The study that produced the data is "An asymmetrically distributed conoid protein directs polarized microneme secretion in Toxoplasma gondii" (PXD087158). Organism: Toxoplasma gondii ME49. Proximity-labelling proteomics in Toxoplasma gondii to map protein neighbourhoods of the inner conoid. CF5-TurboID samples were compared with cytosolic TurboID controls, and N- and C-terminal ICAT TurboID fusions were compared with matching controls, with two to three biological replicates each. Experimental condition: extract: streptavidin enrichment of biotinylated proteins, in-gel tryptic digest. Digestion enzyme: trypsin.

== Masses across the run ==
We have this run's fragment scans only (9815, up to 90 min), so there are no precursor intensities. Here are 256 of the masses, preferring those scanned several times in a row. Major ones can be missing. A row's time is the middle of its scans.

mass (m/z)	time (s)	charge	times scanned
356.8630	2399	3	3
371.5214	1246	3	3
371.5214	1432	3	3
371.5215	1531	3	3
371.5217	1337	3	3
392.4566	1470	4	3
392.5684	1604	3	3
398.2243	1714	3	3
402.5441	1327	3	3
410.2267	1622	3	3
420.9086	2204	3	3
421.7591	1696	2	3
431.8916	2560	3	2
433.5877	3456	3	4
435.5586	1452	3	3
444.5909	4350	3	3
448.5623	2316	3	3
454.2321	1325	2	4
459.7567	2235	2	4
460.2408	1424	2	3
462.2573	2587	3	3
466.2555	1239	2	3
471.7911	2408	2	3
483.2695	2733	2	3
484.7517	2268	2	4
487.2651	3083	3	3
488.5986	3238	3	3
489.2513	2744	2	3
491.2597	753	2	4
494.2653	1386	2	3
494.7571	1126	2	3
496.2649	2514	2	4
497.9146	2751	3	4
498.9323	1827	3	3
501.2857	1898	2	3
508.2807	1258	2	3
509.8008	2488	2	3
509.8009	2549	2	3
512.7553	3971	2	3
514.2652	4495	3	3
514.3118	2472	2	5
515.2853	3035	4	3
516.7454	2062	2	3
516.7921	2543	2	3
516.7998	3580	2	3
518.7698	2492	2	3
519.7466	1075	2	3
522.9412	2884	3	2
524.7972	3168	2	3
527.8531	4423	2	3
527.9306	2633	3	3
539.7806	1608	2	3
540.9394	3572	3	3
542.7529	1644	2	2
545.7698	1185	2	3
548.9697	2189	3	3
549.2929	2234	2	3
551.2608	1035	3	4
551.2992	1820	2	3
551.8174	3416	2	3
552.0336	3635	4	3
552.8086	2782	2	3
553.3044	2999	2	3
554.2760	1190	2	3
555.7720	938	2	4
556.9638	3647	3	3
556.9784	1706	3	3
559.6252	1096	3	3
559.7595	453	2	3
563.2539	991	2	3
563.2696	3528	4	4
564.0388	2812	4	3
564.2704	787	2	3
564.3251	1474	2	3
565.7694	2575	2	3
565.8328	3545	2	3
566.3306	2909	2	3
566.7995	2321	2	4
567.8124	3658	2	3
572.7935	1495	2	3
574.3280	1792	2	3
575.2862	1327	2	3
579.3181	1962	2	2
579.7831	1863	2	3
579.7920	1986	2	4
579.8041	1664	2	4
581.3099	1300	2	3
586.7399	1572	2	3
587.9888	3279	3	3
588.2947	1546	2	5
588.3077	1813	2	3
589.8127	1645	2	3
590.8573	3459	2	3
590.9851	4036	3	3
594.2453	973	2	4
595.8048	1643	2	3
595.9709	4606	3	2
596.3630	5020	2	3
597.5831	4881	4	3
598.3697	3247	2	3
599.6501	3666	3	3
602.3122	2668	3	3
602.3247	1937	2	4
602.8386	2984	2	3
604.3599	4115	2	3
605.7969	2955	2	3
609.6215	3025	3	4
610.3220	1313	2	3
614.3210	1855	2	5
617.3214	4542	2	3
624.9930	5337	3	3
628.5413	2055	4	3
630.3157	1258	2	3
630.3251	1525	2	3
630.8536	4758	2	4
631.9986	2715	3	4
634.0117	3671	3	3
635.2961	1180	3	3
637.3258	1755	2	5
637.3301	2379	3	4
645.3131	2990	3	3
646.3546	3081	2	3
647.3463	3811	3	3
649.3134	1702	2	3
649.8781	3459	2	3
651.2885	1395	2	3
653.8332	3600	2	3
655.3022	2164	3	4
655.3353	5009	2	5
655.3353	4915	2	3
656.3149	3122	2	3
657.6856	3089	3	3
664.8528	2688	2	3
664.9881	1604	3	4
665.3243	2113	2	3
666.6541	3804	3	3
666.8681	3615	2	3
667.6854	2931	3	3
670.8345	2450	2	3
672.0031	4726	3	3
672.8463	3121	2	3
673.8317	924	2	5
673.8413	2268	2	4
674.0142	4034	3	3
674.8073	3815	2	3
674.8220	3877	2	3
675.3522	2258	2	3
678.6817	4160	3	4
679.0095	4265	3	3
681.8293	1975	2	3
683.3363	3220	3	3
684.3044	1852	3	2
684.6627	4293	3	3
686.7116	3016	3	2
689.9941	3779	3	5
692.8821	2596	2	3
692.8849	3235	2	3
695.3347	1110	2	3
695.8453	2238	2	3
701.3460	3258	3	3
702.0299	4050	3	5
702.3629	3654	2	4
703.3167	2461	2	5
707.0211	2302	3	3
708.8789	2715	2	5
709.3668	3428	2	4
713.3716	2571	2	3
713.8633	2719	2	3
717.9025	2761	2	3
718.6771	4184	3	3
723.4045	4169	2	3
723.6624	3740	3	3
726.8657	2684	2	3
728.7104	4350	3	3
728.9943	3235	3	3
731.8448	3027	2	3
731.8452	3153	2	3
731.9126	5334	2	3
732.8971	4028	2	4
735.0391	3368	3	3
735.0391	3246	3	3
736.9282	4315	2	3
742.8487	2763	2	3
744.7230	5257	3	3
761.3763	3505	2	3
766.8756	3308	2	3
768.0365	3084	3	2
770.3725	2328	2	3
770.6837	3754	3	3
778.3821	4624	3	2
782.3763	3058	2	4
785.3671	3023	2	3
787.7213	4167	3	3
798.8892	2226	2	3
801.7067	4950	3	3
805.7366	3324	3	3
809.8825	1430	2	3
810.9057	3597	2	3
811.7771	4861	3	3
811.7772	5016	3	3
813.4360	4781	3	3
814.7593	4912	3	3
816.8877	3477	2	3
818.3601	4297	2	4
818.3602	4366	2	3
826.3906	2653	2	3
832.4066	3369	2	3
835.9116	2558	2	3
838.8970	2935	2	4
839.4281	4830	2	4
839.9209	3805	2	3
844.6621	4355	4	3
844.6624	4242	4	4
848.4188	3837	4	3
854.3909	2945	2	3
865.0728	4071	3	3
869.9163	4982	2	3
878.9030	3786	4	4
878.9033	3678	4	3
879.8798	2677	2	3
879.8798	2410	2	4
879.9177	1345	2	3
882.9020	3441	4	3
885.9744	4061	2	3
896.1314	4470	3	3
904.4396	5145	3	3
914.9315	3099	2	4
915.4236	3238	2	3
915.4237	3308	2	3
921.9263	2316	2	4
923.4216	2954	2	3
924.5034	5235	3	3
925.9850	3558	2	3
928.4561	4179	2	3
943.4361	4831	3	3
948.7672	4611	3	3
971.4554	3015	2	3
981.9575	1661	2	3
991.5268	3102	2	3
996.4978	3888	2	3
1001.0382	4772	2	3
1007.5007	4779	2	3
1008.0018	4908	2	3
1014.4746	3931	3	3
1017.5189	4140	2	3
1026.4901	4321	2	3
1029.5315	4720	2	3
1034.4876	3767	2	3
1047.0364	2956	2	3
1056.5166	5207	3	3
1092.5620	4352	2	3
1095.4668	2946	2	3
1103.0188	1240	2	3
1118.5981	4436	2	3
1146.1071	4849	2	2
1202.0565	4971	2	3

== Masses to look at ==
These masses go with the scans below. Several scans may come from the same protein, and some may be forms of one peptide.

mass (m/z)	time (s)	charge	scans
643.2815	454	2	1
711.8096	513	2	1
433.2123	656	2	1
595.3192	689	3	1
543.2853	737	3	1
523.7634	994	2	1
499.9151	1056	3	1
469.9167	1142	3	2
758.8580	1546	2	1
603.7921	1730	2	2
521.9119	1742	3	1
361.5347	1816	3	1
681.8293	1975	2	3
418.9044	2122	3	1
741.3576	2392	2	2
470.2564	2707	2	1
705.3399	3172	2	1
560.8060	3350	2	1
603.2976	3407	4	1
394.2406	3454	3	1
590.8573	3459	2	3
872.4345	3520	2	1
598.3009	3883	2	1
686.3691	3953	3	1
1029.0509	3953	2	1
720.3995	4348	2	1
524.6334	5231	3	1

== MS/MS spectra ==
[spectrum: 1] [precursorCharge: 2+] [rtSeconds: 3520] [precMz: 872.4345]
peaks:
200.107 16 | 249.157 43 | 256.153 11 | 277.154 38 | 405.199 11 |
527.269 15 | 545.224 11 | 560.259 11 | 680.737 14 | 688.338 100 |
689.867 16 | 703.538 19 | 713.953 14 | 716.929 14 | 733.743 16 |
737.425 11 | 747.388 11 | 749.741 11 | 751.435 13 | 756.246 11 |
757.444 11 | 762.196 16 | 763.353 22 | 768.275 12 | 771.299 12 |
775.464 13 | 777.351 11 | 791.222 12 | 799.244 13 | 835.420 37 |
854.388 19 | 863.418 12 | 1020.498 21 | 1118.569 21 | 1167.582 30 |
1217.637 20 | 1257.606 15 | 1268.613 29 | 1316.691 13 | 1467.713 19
Assigned peaks:
  249.157 a2
  277.154 b2
  835.420 y7
  1268.613 y11
  1020.498 y9
  1467.713 y13
  863.418 precursor-H2O^2
  405.199 y3
ID: YLAQTFNAFPSVEEK - 0.99
From: NADH:ubiquinone reductase (non-electrogenic) (NDH2-I, A0A125YSM7)

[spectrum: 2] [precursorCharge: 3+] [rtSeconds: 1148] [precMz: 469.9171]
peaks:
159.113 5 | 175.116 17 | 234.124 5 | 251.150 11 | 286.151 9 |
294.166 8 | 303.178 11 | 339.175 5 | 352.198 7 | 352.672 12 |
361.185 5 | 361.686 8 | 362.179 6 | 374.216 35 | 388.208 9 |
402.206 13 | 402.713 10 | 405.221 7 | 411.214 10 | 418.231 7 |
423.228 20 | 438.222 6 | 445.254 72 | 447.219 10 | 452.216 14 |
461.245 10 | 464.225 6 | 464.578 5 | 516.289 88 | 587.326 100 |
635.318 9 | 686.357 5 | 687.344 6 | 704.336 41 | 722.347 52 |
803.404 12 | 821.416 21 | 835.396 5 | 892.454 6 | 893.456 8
Assigned peaks:
  587.326 y6
  516.289 y5
  445.254 y4
  722.347 b7
  704.336 b7-H2O
  374.216 y3
  821.416 b8
  175.116 y1
  402.206 b8-H2O^2
  352.672 b7-H2O^2
  803.404 b8-H2O
  251.150 b2
  303.178 y2
  411.214 b8^2
  635.318 b6
  286.151 y2-NH3
  294.166 y6^2
  405.221 b4-H2O
  352.198 b3
  892.454 b9
ID: LHTAPDSVAAAAQR - 0.99
From: CW-type domain-containing protein (TGRH88_028380, A0A7J6K9J7)

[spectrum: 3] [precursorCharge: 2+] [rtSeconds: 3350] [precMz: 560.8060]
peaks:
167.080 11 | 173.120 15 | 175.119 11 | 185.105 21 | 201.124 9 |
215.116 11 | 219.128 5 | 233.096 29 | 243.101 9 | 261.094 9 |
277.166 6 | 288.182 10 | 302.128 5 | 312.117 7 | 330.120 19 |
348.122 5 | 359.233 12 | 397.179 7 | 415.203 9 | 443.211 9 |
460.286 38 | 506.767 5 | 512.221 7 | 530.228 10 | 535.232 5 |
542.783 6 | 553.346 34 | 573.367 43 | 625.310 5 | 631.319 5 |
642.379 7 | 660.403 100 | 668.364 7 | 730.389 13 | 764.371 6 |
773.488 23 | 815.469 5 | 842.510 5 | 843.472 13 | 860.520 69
Assigned peaks:
  660.403 y6
  860.520 y8
  573.367 y5
  460.286 y4
  233.096 a2
  773.488 y7
  175.119 y1
  530.228 b5-H2O
  201.124 int(SL)
  842.510 y8-H2O
  348.122 b3
ID: EMSLSLTALR - 0.99
From: Glucose-6-phosphate 1-dehydrogenase (TGME49_278830, A0A125YW58)

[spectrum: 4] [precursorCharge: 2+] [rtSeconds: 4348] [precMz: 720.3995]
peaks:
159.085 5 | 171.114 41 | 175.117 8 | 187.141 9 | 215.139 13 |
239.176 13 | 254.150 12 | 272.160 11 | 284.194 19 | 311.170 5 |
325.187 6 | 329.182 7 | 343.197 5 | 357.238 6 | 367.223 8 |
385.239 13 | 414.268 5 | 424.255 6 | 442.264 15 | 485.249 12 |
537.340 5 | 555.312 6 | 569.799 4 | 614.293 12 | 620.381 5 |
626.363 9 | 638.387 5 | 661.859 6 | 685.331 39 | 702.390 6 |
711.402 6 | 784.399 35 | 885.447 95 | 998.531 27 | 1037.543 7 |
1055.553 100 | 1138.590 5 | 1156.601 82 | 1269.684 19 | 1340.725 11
Assigned peaks:
  1055.553 y9
  1156.601 y10
  171.114 b2
  685.331 y5
  784.399 y6
  1269.684 y11
  284.194 b3
  215.139 int(LT)
  385.239 b4
  485.249 y3
  254.150 int(ALS-H2O)
  614.293 y4
  272.160 int(ALS)
  1340.725 y12
  175.117 y1
  1037.543 y9-H2O
  711.402 precursor-H2O^2
  661.859 y12-H2O^2
  638.387 b7-H2O
  1138.590 y10-H2O
  569.799 y10-H2O^2
ID: VALTALSVAEYFR - 0.98
From: ATP synthase subunit beta (ATPB, A0A125YYY5)

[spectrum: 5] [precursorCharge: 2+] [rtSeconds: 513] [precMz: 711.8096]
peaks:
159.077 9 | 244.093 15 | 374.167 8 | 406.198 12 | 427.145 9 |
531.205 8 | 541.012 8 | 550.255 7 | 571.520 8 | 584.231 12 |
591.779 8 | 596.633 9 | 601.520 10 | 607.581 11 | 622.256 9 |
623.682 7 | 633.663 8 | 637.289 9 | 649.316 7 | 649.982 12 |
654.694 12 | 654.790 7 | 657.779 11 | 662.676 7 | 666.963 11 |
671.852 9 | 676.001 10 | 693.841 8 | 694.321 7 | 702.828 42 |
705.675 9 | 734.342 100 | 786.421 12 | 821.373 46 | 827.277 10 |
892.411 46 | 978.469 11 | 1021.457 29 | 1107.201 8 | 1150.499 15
Assigned peaks:
  734.342 y8
  892.411 y10
  821.373 y9
  1021.457 y11
  1150.499 y12
  244.093 int(NE)
  584.231 b6-H2O
  406.198 y4
  159.077 b2
  637.289 y7
  531.205 b5
  550.255 y6
ID: SANEEASPSGSSSGR - 0.99
From: Glucose-6-phosphate 1-dehydrogenase (TGME49_278830, A0A125YW58)

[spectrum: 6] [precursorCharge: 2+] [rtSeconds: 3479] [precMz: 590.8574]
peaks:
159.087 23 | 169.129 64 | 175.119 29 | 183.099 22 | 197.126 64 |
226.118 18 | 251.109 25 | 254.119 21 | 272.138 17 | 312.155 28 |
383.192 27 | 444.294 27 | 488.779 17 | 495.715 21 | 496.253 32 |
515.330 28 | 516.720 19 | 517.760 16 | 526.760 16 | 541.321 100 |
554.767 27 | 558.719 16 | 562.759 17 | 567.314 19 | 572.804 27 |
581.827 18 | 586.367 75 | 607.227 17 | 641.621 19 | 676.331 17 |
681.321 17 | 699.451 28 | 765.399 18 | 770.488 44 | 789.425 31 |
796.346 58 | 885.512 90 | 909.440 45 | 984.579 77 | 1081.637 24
Assigned peaks:
  541.321 y11^2
  885.512 y9
  984.579 y10
  586.367 y6
  197.126 b2
  770.488 y8
  175.119 y1
  312.155 int(PVD)
  515.330 y5
  699.451 y7
  383.192 int(PVDA)
  444.294 y4
  1081.637 y11
  567.314 int(PVDALA)
ID: VPVDALAAVVAR - 0.99
From: CW-type domain-containing protein (TGRH88_028380, A0A7J6K9J7)

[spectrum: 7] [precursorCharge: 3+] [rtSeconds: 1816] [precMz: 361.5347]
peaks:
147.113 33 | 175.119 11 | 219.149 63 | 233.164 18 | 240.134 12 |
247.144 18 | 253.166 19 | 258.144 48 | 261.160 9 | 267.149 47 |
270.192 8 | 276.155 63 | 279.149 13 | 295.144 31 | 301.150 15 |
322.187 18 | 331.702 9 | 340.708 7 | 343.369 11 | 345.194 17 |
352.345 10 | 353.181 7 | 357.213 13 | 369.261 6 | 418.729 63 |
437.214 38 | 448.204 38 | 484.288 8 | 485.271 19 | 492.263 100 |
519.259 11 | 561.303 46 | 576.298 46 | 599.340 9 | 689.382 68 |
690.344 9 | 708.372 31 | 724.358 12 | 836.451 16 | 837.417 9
Assigned peaks:
  492.263 y8^2
  689.382 y6
  276.155 y2
  418.729 y7^2
  219.149 a2
  258.144 y2-H2O
  267.149 int(FF-CO)
  576.298 y5
  448.204 y4
  147.113 y1
  295.144 int(FF)
  247.144 b2
  233.164 int(FL-CO)
  345.194 y6^2
  836.451 y7
  301.150 int(KGD)
  261.160 int(FL)
ID: VFFLKGDEK - 0.99
From: Glucose-6-phosphate 1-dehydrogenase (TGME49_278830, A0A125YW58)

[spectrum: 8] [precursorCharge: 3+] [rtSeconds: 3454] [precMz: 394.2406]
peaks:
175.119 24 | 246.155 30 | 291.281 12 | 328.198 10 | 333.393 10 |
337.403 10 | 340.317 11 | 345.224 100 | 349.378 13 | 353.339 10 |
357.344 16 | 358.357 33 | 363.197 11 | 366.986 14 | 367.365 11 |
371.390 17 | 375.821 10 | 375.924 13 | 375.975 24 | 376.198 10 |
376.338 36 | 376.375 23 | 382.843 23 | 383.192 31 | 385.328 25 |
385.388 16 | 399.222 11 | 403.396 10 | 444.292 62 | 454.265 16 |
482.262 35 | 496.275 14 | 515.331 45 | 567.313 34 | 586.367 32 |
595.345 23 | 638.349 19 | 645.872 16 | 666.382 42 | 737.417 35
The same neutral mass as scan 6, in a different charge state and at about the same time. Recurring here: that scan's y1, y4, y5 and y6.
Assigned peaks:
  345.224 y3
  444.292 y4
  515.331 y5
  666.382 b7
  482.262 b5
  737.417 b8
  567.313 int(PVDALA)
  586.367 y6
  383.192 int(PVDA)
  246.155 y2
  175.119 y1
  595.345 b6
  454.265 a5
  496.275 int(PVDAL)
  399.222 int(VDAL)
  328.198 y3-NH3
ID: VPVDALAAVVAR - 0.99
From: CW-type domain-containing protein (TGRH88_028380, A0A7J6K9J7)

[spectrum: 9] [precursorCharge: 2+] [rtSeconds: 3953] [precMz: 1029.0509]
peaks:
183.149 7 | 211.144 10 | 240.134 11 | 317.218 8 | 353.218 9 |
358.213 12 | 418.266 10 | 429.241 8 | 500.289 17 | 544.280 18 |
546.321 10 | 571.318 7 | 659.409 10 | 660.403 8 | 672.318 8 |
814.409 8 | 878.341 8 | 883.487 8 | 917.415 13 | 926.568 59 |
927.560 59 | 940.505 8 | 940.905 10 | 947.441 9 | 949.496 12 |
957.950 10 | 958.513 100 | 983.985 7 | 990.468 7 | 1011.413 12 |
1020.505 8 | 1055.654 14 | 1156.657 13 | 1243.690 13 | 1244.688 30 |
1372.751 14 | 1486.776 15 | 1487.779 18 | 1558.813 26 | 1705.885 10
Assigned peaks:
  926.568 y9
  544.280 int(PLFAD)
  1487.779 y14 13C
  500.289 b5
  1486.776 y14
  1243.690 y12
  1156.657 y11
  949.496 y18-NH3^2
  358.213 int(PLF)
  240.134 b3
  418.266 y4
  546.321 y5
  659.409 y6
  353.218 b4
  814.409 b8
  317.218 y3
  571.318 b6
ID: AAPLFADQSTEPGLLQTGIK - 0.99
From: ATP synthase subunit beta (ATPB, A0A125YYY5)

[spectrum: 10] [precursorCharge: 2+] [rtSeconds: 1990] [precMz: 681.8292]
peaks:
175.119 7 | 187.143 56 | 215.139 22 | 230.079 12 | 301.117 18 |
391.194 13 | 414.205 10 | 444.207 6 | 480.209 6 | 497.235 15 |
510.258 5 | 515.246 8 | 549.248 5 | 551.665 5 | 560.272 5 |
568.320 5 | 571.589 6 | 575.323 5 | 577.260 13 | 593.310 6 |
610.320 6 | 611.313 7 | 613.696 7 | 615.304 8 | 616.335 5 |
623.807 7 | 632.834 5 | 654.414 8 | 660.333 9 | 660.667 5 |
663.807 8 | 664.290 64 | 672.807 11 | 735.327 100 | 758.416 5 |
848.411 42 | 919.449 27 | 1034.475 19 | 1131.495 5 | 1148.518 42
Assigned peaks:
  735.327 y7
  664.290 y6
  187.143 a2
  1148.518 y11
  848.411 y8
  919.449 y9
  215.139 b2
  1034.475 y10
  497.235 b5-H2O
  577.260 y5
  391.194 y3
  230.079 int(ND)
  515.246 b5
  175.119 y1
  444.207 b4
  610.320 b6-H2O
  1131.495 y11-NH3
ID: TLNDALASADSER - 0.99
From: CW-type domain-containing protein (TGRH88_028380, A0A7J6K9J7)

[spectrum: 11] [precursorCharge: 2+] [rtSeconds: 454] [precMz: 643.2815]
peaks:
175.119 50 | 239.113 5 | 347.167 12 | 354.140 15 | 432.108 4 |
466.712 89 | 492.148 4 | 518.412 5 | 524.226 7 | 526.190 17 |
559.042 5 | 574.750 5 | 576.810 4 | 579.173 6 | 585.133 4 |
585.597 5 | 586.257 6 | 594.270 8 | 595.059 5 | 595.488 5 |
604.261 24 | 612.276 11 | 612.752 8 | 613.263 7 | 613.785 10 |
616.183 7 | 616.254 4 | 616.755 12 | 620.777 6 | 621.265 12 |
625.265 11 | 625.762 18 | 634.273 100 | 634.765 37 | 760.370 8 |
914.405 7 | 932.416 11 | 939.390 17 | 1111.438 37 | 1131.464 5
Assigned peaks:
  634.273 precursor-H2O^2
  466.712 y9^2
  175.119 y1
  634.765 precursor-NH3^2
  1111.438 b11
  939.390 b9
  526.190 b5
  354.140 b3
  347.167 y3
  932.416 y9
  760.370 y7
  524.226 y10^2
  914.405 y9-H2O
  586.257 y6-H2O
  574.750 y11^2
  239.113 b2
  1131.464 y11-NH3
ID: HTDGDRGAEGDR - 0.99
From: CW-type domain-containing protein (TGRH88_028380, A0A7J6K9J7)

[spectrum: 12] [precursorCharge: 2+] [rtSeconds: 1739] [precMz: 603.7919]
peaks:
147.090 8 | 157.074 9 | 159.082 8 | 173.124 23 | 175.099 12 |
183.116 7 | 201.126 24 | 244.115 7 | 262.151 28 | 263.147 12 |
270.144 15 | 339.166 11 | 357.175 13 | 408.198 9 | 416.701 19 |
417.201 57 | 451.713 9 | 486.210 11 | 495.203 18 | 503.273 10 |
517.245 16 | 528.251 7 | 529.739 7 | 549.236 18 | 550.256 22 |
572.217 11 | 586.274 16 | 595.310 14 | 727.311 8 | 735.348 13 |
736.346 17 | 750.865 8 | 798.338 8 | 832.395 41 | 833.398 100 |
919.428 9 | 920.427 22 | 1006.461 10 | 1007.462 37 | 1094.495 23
Assigned peaks:
  832.395 y7
  262.151 y2
  201.126 b2
  416.701 y7^2
  270.144 b3-H2O
  357.175 b4-H2O
  735.348 y6
  1006.461 y9
  919.428 y8
  183.116 b2-H2O
ID: LSSSPWTADSR - 0.99
From: CW-type domain-containing protein (TGRH88_028380, A0A7J6K9J7)

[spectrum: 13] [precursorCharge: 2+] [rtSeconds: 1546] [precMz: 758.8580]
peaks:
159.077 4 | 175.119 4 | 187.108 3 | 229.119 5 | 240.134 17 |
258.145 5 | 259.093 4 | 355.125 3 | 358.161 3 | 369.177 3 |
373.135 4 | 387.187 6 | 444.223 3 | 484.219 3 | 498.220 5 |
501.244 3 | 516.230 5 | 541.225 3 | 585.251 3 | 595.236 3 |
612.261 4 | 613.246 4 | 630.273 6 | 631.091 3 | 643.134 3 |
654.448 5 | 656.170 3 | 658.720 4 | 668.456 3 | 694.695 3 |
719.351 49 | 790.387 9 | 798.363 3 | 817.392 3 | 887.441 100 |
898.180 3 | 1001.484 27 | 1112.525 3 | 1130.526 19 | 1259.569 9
Assigned peaks:
  887.441 y8
  719.351 y6
  1001.484 y9
  1130.526 y10
  240.134 b3-H2O
  790.387 y7
  1259.569 y11
  387.187 b4
  630.273 b6
  229.119 int(VE)
  516.230 b5
  258.145 b3
  498.220 b5-H2O
  373.135 int(EEN)
  613.246 b6-NH3
  612.261 b6-H2O
  259.093 int(EE)
  175.119 y1
  159.077 b2
  355.125 int(EEN-H2O)
  798.363 b8
  187.108 int(SV)
  501.244 y9^2
  1112.525 y10-H2O
  369.177 b4-H2O
  358.161 int(VEE)
  444.223 y8^2
ID: ASVEENPAPC(cam)SSLR - 0.99
From: CW-type domain-containing protein (TGRH88_028380, A0A7J6K9J7)

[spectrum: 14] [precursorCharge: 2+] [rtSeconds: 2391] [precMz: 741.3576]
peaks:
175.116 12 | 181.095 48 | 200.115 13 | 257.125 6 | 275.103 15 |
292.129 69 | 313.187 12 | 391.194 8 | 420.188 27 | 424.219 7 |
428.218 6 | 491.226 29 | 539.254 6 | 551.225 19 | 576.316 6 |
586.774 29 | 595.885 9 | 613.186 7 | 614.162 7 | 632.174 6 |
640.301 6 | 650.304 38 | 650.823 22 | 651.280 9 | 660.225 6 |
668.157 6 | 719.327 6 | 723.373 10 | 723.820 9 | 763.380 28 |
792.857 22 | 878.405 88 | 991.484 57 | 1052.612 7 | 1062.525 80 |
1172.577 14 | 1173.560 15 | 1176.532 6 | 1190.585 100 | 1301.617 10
Assigned peaks:
  1190.585 y10
  878.405 y7
  1062.525 y9
  292.129 b2
  991.484 y8
  491.226 b4
  763.380 y6
  420.188 b3
  650.823 y11-H2O^2
  551.225 y4
  1173.560 y10-NH3
  275.103 b2-NH3
  1172.577 y10-H2O
  175.116 y1
  313.187 int(QAI)
  1301.617 y11-NH3
  391.194 y3
  719.327 b6
  257.125 int(QQ)
ID: YQQAIDIVC(cam)SER - 0.99
From: CW-type domain-containing protein (TGRH88_028380, A0A7J6K9J7)

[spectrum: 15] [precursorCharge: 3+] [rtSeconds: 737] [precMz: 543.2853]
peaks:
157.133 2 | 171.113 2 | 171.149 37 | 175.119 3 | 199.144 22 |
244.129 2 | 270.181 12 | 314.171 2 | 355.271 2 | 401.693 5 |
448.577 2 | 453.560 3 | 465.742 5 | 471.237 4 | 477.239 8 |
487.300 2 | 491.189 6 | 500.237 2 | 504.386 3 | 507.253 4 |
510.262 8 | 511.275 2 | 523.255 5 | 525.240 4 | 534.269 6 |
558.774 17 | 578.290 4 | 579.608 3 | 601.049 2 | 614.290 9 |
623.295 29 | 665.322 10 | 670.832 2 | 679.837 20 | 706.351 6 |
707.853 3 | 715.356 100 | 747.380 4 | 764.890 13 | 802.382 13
Assigned peaks:
  715.356 y14^2
  171.149 a2
  623.295 y12^2
  199.144 b2
  679.837 y13^2
  558.774 y11^2
  764.890 y15^2
  802.382 y8
  270.181 b3
  665.322 y7
  614.290 y12-H2O^2
  477.239 y14^3
  510.262 y15^3
  706.351 y14-H2O^2
  465.742 y9^2
  523.255 y10^2
  401.693 y8^2
  507.253 y5
  578.290 y6
  453.560 y13^3
  175.119 y1
  670.832 y13-H2O^2
  244.129 int(DK)
  314.171 int(ALE)
  171.113 int(VA)
ID: VVALEADKHSASSASR - 0.99
From: CW-type domain-containing protein (TGRH88_028380, A0A7J6K9J7)

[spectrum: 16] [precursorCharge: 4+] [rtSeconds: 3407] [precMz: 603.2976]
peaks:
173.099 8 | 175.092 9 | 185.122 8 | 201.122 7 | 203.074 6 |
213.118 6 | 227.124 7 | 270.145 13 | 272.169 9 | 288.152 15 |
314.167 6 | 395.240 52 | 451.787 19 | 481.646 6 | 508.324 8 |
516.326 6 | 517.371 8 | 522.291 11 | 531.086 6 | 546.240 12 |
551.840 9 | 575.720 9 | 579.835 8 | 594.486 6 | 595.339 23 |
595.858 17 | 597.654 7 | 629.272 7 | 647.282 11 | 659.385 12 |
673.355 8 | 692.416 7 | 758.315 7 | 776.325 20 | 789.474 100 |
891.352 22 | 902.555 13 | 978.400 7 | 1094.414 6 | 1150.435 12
Assigned peaks:
  789.474 y7
  395.240 y7^2
  891.352 b7
  776.325 b6
  451.787 y8^2
  288.152 int(RM)
  902.555 y8
  546.240 b4
  1150.435 b10
  659.385 y13^2
  647.282 b5
  575.720 b10^2
  551.840 y10^2
  272.169 y2
  508.324 y9^2
  201.122 int(SL)
  692.416 y6
  758.315 b6-H2O
  629.272 b5-H2O
ID: ERMETEDSDGASSLLPGLHLPR - 0.99
From: CW-type domain-containing protein (TGRH88_028380, A0A7J6K9J7)

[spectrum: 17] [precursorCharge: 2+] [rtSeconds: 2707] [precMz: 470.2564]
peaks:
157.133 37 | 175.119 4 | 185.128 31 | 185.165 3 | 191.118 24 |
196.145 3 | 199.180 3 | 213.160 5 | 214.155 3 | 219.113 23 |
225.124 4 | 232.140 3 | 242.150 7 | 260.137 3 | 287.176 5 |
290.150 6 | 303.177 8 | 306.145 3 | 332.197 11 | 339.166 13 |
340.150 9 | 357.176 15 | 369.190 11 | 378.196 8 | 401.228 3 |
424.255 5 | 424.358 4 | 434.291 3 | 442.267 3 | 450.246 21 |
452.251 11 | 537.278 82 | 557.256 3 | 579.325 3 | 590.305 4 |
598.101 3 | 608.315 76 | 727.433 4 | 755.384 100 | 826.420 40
Assigned peaks:
  755.384 y7
  537.278 y5
  608.315 y6
  826.420 y8
  157.133 a2
  185.128 b2
  191.118 int(AF-CO)
  219.113 int(AF)
  450.246 y4
  332.197 b3
  369.190 y7-H2O^2
  303.177 y3
  378.196 y7^2
  290.150 int(AFA)
  590.305 y6-H2O
  175.119 y1
  306.145 int(FAS)
  232.140 y2
  260.137 y5-H2O^2
ID: LAFASFAGR - 0.99
From: CW-type domain-containing protein (TGRH88_028380, A0A7J6K9J7)

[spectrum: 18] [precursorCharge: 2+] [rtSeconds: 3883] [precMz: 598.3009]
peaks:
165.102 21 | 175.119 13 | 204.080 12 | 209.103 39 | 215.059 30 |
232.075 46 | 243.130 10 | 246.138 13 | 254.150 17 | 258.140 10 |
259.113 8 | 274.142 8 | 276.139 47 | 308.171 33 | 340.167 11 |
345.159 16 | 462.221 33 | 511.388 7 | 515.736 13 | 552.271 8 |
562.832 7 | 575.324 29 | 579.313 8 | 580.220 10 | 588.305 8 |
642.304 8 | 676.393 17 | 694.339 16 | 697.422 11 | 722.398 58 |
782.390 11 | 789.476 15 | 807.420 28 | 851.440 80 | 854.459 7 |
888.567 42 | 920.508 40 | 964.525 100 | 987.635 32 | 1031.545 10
Assigned peaks:
  964.525 y7
  851.440 y6
  722.398 y5
  232.075 b2
  575.324 y4
  345.159 b3
  175.119 y1
  204.080 a2
ID: AC(cam)LEFLWTR - 0.99
From: CW-type domain-containing protein (TGRH88_028380, A0A7J6K9J7)

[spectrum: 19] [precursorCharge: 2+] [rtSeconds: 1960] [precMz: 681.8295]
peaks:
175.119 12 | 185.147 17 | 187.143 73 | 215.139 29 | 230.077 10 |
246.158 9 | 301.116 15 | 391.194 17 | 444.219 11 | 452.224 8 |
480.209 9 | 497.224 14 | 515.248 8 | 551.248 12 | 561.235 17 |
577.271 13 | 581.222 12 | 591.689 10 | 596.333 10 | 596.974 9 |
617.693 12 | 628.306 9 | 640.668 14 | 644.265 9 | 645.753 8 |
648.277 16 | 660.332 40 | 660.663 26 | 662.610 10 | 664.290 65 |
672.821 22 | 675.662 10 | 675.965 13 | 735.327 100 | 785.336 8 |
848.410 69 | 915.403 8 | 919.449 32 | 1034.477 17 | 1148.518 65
The same precursor as scan 10. Shared peaks include scan 10's y1, y3, y6, y7, y8, y9, y10 and y11.
Assigned peaks:
  735.327 y7
  187.143 a2
  848.410 y8
  664.290 y6
  1148.518 y11
  919.449 y9
  215.139 b2
  672.821 precursor-H2O^2
  391.194 y3
  1034.477 y10
  301.116 int(NDA)
  175.119 y1
  230.077 int(ND)
  515.248 b5
ID: TLNDALASADSER - 0.99
From: CW-type domain-containing protein (TGRH88_028380, A0A7J6K9J7)

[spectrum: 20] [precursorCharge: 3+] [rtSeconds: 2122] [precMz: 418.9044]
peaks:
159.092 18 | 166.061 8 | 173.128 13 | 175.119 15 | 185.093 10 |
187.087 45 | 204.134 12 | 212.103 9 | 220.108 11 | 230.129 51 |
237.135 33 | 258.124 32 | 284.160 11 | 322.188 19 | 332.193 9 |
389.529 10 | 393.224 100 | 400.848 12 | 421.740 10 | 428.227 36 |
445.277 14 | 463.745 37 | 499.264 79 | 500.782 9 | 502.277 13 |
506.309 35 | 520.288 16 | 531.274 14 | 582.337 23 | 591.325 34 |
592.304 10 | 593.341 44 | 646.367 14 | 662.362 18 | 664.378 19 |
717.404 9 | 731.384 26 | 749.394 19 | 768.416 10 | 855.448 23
Assigned peaks:
  393.224 y3
  593.341 y5
  506.309 y4
  591.325 b6
  237.135 b2
  731.384 b8-H2O
  664.378 y6
  749.394 b8
  322.188 y2
  662.362 b7
  520.288 b5
  175.119 y1
  646.367 y6-H2O
  502.277 b5-H2O
  284.160 int(PSV)
  185.093 int(PS)
  717.404 y7-H2O
  500.782 y10-H2O^2
ID: VHPSVAASLAFR - 0.99
From: CW-type domain-containing protein (TGRH88_028380, A0A7J6K9J7)
Further peaks fit a co-eluting peptide: AWAASWHIQGK [z=3] - y2 204.134, b2 258.124, y3 332.193, y4 445.277, y5 582.337, y6 768.416, y7 855.448

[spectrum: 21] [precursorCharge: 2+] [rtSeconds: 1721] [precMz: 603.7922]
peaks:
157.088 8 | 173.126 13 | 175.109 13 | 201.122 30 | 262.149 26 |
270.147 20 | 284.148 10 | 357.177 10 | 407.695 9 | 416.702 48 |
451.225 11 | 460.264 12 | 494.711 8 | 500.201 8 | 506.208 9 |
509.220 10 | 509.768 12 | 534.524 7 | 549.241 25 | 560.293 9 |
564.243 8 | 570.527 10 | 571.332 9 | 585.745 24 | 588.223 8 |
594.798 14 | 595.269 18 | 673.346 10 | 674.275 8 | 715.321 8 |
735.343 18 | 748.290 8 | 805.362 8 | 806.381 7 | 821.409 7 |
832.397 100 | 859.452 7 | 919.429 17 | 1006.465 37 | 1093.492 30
Same precursor as scan 12 and at about the same time. Recurring here: that scan's b2, y2, y6, y7, y7^2, y8 and y9.
Assigned peaks:
  832.397 y7
  416.702 y7^2
  1006.465 y9
  201.122 b2
  1093.492 y10
  262.149 y2
  270.147 b3-H2O
  735.343 y6
  919.429 y8
  173.126 a2
  357.177 b4-H2O
  407.695 y7-H2O^2
ID: LSSSPWTADSR - 0.99
From: CW-type domain-containing protein (TGRH88_028380, A0A7J6K9J7)

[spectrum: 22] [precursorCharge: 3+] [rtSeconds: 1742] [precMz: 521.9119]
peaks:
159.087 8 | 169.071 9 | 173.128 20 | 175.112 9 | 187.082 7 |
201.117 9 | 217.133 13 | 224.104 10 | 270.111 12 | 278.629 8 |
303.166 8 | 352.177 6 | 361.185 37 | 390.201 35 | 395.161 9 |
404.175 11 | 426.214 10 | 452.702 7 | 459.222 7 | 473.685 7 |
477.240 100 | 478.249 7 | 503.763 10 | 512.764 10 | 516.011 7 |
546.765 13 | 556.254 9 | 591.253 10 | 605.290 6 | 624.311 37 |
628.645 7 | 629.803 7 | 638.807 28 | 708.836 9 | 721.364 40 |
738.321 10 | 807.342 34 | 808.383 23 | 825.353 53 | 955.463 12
Assigned peaks:
  477.240 y4
  825.353 b8-H2O
  721.364 y6
  624.311 y5
  361.185 y6^2
  638.807 y11^2
  546.765 y9^2
  955.463 y8
  270.111 b3-H2O
  591.253 b6-H2O
  738.321 b7-H2O
  556.254 int(PSHFS)
  708.836 y13-H2O^2
  629.803 y11-H2O^2
  352.177 y6-H2O^2
ID: EGTPSHFSPFSSQR - 0.99
From: CW-type domain-containing protein (TGRH88_028380, A0A7J6K9J7)

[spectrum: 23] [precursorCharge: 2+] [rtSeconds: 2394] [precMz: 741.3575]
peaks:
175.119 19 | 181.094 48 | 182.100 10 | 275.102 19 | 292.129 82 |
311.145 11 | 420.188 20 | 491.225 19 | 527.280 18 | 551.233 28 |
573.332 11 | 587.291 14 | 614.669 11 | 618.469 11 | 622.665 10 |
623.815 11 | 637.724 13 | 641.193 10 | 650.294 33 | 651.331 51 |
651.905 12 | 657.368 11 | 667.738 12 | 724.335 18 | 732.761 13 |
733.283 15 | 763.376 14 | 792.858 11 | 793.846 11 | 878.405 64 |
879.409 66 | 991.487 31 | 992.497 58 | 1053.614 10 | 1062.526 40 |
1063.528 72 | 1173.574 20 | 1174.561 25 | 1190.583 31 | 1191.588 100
Same precursor as scan 14 and at about the same time. Shared peaks include that scan's b3, b4, y1, y6, y7, y8, y9 and y10.
Assigned peaks:
  292.129 b2
  879.409 y7 13C
  878.405 y7
  1062.526 y9
  650.294 y5
  991.487 y8
  1190.583 y10
  420.188 b3
  175.119 y1
  275.102 b2-NH3
  491.225 b4
  763.376 y6
ID: YQQAIDIVC(cam)SER - 0.99
From: CW-type domain-containing protein (TGRH88_028380, A0A7J6K9J7)

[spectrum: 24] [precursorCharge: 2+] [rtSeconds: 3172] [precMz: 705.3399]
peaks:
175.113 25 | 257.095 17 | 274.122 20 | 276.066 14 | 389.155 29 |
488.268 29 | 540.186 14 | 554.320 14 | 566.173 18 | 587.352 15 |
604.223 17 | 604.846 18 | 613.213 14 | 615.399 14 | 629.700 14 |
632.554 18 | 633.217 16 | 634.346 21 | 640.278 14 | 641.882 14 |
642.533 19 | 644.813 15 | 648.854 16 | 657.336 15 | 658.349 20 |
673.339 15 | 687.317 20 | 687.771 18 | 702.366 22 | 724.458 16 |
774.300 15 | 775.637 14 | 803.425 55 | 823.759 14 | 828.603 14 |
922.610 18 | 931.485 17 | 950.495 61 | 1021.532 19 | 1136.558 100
Assigned peaks:
  1136.558 y10
  950.495 y8
  803.425 y7
  274.122 b2
  1021.532 y9
  587.352 y5
ID: LC(cam)DAFTDVAIRE - 0.99
From: S15 sporozoite-expressed protein (TGME49_216650, A0A125YPG1)

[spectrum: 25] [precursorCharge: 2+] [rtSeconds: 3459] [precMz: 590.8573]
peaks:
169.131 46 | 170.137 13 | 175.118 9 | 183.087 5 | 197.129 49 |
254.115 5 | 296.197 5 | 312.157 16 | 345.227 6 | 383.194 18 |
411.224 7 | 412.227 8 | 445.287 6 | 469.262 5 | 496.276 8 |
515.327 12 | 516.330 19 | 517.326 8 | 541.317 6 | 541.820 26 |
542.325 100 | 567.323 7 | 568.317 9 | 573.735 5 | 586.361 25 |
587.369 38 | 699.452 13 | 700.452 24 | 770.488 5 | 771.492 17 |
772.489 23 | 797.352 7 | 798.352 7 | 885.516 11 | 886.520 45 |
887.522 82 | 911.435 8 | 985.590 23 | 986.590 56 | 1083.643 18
Same neutral mass as scan 8, at another charge and at about the same time. The peaks in common include that scan's y1, y3, y5 and y6.
Assigned peaks:
  197.129 b2
  169.131 a2
  586.361 y6
  383.194 int(PVDA)
  312.157 int(PVD)
  699.452 y7
  515.327 y5
  885.516 y9
  175.118 y1
  496.276 int(PVDAL)
  411.224 b4
  541.317 y11^2
  345.227 y3
  296.197 b3
  770.488 y8
ID: VPVDALAAVVAR - 0.99
From: CW-type domain-containing protein (TGRH88_028380, A0A7J6K9J7)

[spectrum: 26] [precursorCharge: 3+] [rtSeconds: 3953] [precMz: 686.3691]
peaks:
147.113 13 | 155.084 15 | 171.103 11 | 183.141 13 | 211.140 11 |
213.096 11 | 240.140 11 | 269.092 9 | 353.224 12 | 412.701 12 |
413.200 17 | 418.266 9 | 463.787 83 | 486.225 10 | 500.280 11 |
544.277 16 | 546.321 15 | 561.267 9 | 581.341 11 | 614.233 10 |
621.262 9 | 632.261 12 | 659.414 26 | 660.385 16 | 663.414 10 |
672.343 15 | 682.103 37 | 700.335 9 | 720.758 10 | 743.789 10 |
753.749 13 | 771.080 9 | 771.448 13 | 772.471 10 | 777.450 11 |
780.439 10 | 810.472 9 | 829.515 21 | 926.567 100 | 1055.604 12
Same neutral mass as scan 9, in a different charge state and at about the same time. Recurring here: scan 9's b4, b5, y4, y5, y6 and y9.
Assigned peaks:
  926.567 y9
  463.787 y9^2
  659.414 y6
  829.515 y8
  544.277 int(PLFAD)
  546.321 y5
  147.113 y1
  353.224 b4
  1055.604 y10
  500.280 b5
  418.266 y4
ID: AAPLFADQSTEPGLLQTGIK - 0.90
From: ATP synthase subunit beta (ATPB, A0A125YYY5)

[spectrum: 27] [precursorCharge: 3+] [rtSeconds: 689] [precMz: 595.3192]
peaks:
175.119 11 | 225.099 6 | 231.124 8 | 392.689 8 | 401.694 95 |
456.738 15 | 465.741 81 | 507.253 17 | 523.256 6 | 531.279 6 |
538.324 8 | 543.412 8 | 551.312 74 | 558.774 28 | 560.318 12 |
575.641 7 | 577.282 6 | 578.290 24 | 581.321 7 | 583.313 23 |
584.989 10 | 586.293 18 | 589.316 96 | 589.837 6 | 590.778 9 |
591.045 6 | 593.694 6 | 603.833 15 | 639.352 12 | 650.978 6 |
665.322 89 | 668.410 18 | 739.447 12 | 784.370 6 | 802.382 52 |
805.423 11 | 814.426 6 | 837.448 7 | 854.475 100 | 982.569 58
Compared with scan 15, this peptide measures about 156.10 Da heavier. Shared peaks include scan 15's y5, y6, y7, y8, y8^2, y9^2, y10^2 and y11^2.
Assigned peaks:
  854.475 b8
  589.316 precursor-H2O^3
  401.694 y8^2
  665.322 y7
  465.741 y9^2
  551.312 b10-H2O^2
  982.569 b9
  802.382 y8
  558.774 y11^2
  578.290 y6
  668.410 b6
  507.253 y5
  603.833 b11^2
  456.738 y9-H2O^2
  639.352 b12^2
  739.447 b7
  560.318 b10^2
  805.423 b16^2
  175.119 y1
  392.689 y8-H2O^2
  837.448 b8-NH3
  225.099 int(HS)
  814.426 y16^2
  784.370 y8-H2O
  523.256 y10^2
ID: RVVALEADKHSASSASR - 0.99
From: CW-type domain-containing protein (TGRH88_028380, A0A7J6K9J7)

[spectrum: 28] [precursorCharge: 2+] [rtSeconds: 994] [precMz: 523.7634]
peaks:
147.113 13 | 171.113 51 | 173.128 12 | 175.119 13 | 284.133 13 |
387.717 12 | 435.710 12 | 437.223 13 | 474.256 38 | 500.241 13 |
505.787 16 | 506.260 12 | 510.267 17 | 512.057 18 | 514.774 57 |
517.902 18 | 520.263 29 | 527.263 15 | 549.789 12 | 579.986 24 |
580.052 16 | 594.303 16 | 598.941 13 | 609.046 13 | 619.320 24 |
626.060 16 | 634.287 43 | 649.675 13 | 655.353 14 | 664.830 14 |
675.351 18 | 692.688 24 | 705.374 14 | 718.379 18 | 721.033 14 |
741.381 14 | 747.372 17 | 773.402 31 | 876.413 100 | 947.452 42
Assigned peaks:
  876.413 y7
  171.113 b2
  634.287 y5
  947.452 y8
  474.256 y4
  747.372 y6
  147.113 y1
ID: VAEIC(cam)PTEK - 0.99
From: NADH:ubiquinone reductase (non-electrogenic) (NDH2-I, A0A125YSM7)

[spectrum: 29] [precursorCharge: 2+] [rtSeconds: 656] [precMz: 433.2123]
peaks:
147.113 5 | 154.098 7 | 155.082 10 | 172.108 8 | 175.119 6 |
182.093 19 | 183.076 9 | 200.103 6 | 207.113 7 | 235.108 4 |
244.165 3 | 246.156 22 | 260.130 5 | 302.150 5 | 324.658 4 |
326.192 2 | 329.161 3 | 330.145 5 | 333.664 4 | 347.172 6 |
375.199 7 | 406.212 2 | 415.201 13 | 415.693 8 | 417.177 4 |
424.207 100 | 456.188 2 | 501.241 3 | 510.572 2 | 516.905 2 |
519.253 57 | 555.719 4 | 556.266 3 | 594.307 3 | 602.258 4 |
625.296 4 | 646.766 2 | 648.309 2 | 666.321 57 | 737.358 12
Assigned peaks:
  424.207 precursor-H2O^2
  519.253 y5
  666.321 y6
  246.156 y2
  182.093 b2-H2O
  737.358 y7
  183.076 b2-NH3
  172.108 a2
  207.113 int(FS-CO)
  375.199 y3
  347.172 b3
  200.103 b2
  175.119 y1
  330.145 b3-NH3
  260.130 y5^2
  602.258 b6-H2O
  333.664 y6^2
  235.108 int(FS)
  324.658 y6-H2O^2
  417.177 b4-NH3
  501.241 y5-H2O
  329.161 b3-H2O
  648.309 y6-H2O
ID: QAFSGEAR - 0.99
From: CW-type domain-containing protein (TGRH88_028380, A0A7J6K9J7)

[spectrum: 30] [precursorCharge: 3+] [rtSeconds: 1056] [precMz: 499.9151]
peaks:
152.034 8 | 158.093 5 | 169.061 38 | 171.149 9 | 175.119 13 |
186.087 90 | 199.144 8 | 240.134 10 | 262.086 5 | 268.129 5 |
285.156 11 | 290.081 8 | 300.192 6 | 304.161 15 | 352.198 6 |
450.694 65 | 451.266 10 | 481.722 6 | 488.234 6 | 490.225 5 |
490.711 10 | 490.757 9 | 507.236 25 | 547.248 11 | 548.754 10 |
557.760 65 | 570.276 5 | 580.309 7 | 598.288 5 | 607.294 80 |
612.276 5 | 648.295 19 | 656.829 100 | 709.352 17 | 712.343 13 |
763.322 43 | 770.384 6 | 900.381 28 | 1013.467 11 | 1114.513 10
Assigned peaks:
  656.829 y12^2
  186.087 b2
  607.294 y11^2
  557.760 y10^2
  450.694 y8^2
  763.322 y7
  169.061 b2-NH3
  900.381 y8
  507.236 y9^2
  648.295 y6
  304.161 y2
  175.119 y1
  712.343 y13-NH3^2
  547.248 y5
  1013.467 y9
  285.156 b3
  548.754 y10-H2O^2
  1114.513 y10
  451.266 int(VTLH)
  171.149 int(VV-CO)
  199.144 int(VV)
  352.198 int(TLH)
  300.192 int(VVT)
  268.129 b3-NH3
  598.288 y11-H2O^2
  490.225 y4
  158.093 a2
ID: GQVVTLHDTGGEER - 0.99
From: CW-type domain-containing protein (TGRH88_028380, A0A7J6K9J7)

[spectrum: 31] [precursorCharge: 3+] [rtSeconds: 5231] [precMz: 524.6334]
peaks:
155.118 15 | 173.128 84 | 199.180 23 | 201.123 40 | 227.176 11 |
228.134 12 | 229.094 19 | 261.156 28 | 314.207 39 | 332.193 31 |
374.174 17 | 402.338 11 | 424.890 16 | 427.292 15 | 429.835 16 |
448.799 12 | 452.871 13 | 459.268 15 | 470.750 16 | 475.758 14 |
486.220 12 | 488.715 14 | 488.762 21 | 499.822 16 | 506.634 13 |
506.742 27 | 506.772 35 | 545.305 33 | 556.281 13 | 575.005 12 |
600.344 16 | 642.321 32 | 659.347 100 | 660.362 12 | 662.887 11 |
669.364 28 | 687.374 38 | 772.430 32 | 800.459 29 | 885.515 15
Assigned peaks:
  659.347 y6
  173.128 a2
  201.123 b2
  314.207 b3
  687.374 b6
  545.305 y5
  772.430 y7
  642.321 y6-NH3
  332.193 y3
  800.459 b7
  669.364 b6-H2O
  261.156 y2
  199.180 int(LI-CO)
  229.094 int(NN)
  374.174 int(IME)
  885.515 y8
  427.292 b4
  228.134 int(IN)
  227.176 int(LI)
ID: TVLIMELINNVANK - 0.99
From: ATP synthase subunit beta (ATPB, A0A125YYY5)

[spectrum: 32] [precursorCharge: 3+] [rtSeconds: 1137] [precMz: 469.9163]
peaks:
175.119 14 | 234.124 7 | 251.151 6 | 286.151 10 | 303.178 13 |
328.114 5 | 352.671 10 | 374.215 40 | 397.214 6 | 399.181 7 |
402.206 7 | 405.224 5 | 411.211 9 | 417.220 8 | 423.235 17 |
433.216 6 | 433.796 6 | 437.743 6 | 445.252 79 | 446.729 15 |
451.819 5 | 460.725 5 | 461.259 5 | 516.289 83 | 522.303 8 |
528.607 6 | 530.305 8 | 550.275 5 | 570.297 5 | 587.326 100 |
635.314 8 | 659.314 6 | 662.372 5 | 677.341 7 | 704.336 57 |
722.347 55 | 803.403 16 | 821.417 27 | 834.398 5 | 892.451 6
Same precursor as scan 2 and at about the same time. Recurring here: scan 2's b8^2, b9, y1, y2, y3, y4, y5 and y6.
Assigned peaks:
  587.326 y6
  516.289 y5
  445.252 y4
  704.336 b7-H2O
  722.347 b7
  374.215 y3
  821.417 b8
  423.235 b4
  803.403 b8-H2O
  446.729 b9^2
  175.119 y1
  303.178 y2
  286.151 y2-NH3
  352.671 b7-H2O^2
  411.211 b8^2
  635.314 b6
  402.206 b8-H2O^2
  892.451 b9
  251.151 b2
  570.297 y6-NH3
  405.224 b4-H2O
ID: LHTAPDSVAAAAQR - 0.99
From: CW-type domain-containing protein (TGRH88_028380, A0A7J6K9J7)

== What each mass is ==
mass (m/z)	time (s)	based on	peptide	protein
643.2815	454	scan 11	HTDGDRGAEGDR	CW-type domain-containing protein (A0A7J6K9J7)
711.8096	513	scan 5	SANEEASPSGSSSGR	Glucose-6-phosphate 1-dehydrogenase (A0A125YW58)
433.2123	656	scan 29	QAFSGEAR	CW-type domain-containing protein (A0A7J6K9J7)
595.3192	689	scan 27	RVVALEADKHSASSASR	CW-type domain-containing protein (A0A7J6K9J7)
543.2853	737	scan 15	VVALEADKHSASSASR	CW-type domain-containing protein (A0A7J6K9J7)
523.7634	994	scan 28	VAEIC(cam)PTEK	NDH2-I
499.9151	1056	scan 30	GQVVTLHDTGGEER	CW-type domain-containing protein (A0A7J6K9J7)
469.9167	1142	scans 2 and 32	LHTAPDSVAAAAQR	CW-type domain-containing protein (A0A7J6K9J7)
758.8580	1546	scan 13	ASVEENPAPC(cam)SSLR	CW-type domain-containing protein (A0A7J6K9J7)
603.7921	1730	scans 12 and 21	LSSSPWTADSR	CW-type domain-containing protein (A0A7J6K9J7)
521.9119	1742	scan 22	EGTPSHFSPFSSQR	CW-type domain-containing protein (A0A7J6K9J7)
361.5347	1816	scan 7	VFFLKGDEK	Glucose-6-phosphate 1-dehydrogenase (A0A125YW58)
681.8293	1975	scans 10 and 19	TLNDALASADSER	CW-type domain-containing protein (A0A7J6K9J7)
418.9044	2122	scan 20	VHPSVAASLAFR	CW-type domain-containing protein (A0A7J6K9J7)
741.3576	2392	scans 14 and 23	YQQAIDIVC(cam)SER	CW-type domain-containing protein (A0A7J6K9J7)
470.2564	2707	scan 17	LAFASFAGR	CW-type domain-containing protein (A0A7J6K9J7)
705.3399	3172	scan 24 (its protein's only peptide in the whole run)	LC(cam)DAFTDVAIRE	S15 sporozoite-expressed protein (A0A125YPG1) (rests on one peptide)
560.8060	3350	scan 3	EMSLSLTALR	Glucose-6-phosphate 1-dehydrogenase (A0A125YW58)
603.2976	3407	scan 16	ERMETEDSDGASSLLPGLHLPR	CW-type domain-containing protein (A0A7J6K9J7)
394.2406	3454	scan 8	VPVDALAAVVAR	CW-type domain-containing protein (A0A7J6K9J7)
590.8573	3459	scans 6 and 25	VPVDALAAVVAR	CW-type domain-containing protein (A0A7J6K9J7)
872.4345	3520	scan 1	YLAQTFNAFPSVEEK	NDH2-I
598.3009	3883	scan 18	AC(cam)LEFLWTR	CW-type domain-containing protein (A0A7J6K9J7)
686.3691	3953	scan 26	AAPLFADQSTEPGLLQTGIK	ATPB
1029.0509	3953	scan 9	AAPLFADQSTEPGLLQTGIK	ATPB
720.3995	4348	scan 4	VALTALSVAEYFR	ATPB
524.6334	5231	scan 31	TVLIMELINNVANK	ATPB

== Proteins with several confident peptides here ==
- Scans 1 and 28: 2 peptides of NADH:ubiquinone reductase (non-electrogenic) (NDH2-I, A0A125YSM7). These scans cover residues 175-183 and 515-529 of its 618 residues.
- Scans 2, 6, 8, 10, 11, 12, 13, 14, 15, 16, 17, 18, 19, 20, 21, 22, 23, 25, 27, 29, 30 and 32: 16 peptides of CW-type domain-containing protein (TGRH88_028380, A0A7J6K9J7). These scans cover residues 73-86, 141-154, 175-186, 191-204, 257-265, 289-301, 358-366, 391-402, 442-455, 480-501, 600-610, 682-693, 754-761, 852-863 and 1029-1045 of its 2257 residues.
- Scans 3, 5 and 7: 3 peptides of Glucose-6-phosphate 1-dehydrogenase (TGME49_278830, A0A125YW58). These scans cover residues 19-33, 315-323 and 561-570 of its 878 residues.
- Scans 4, 9, 26 and 31: 3 peptides of ATP synthase subunit beta (ATPB, A0A125YYY5). These scans cover residues 190-209, 234-247 and 311-323 of its 560 residues.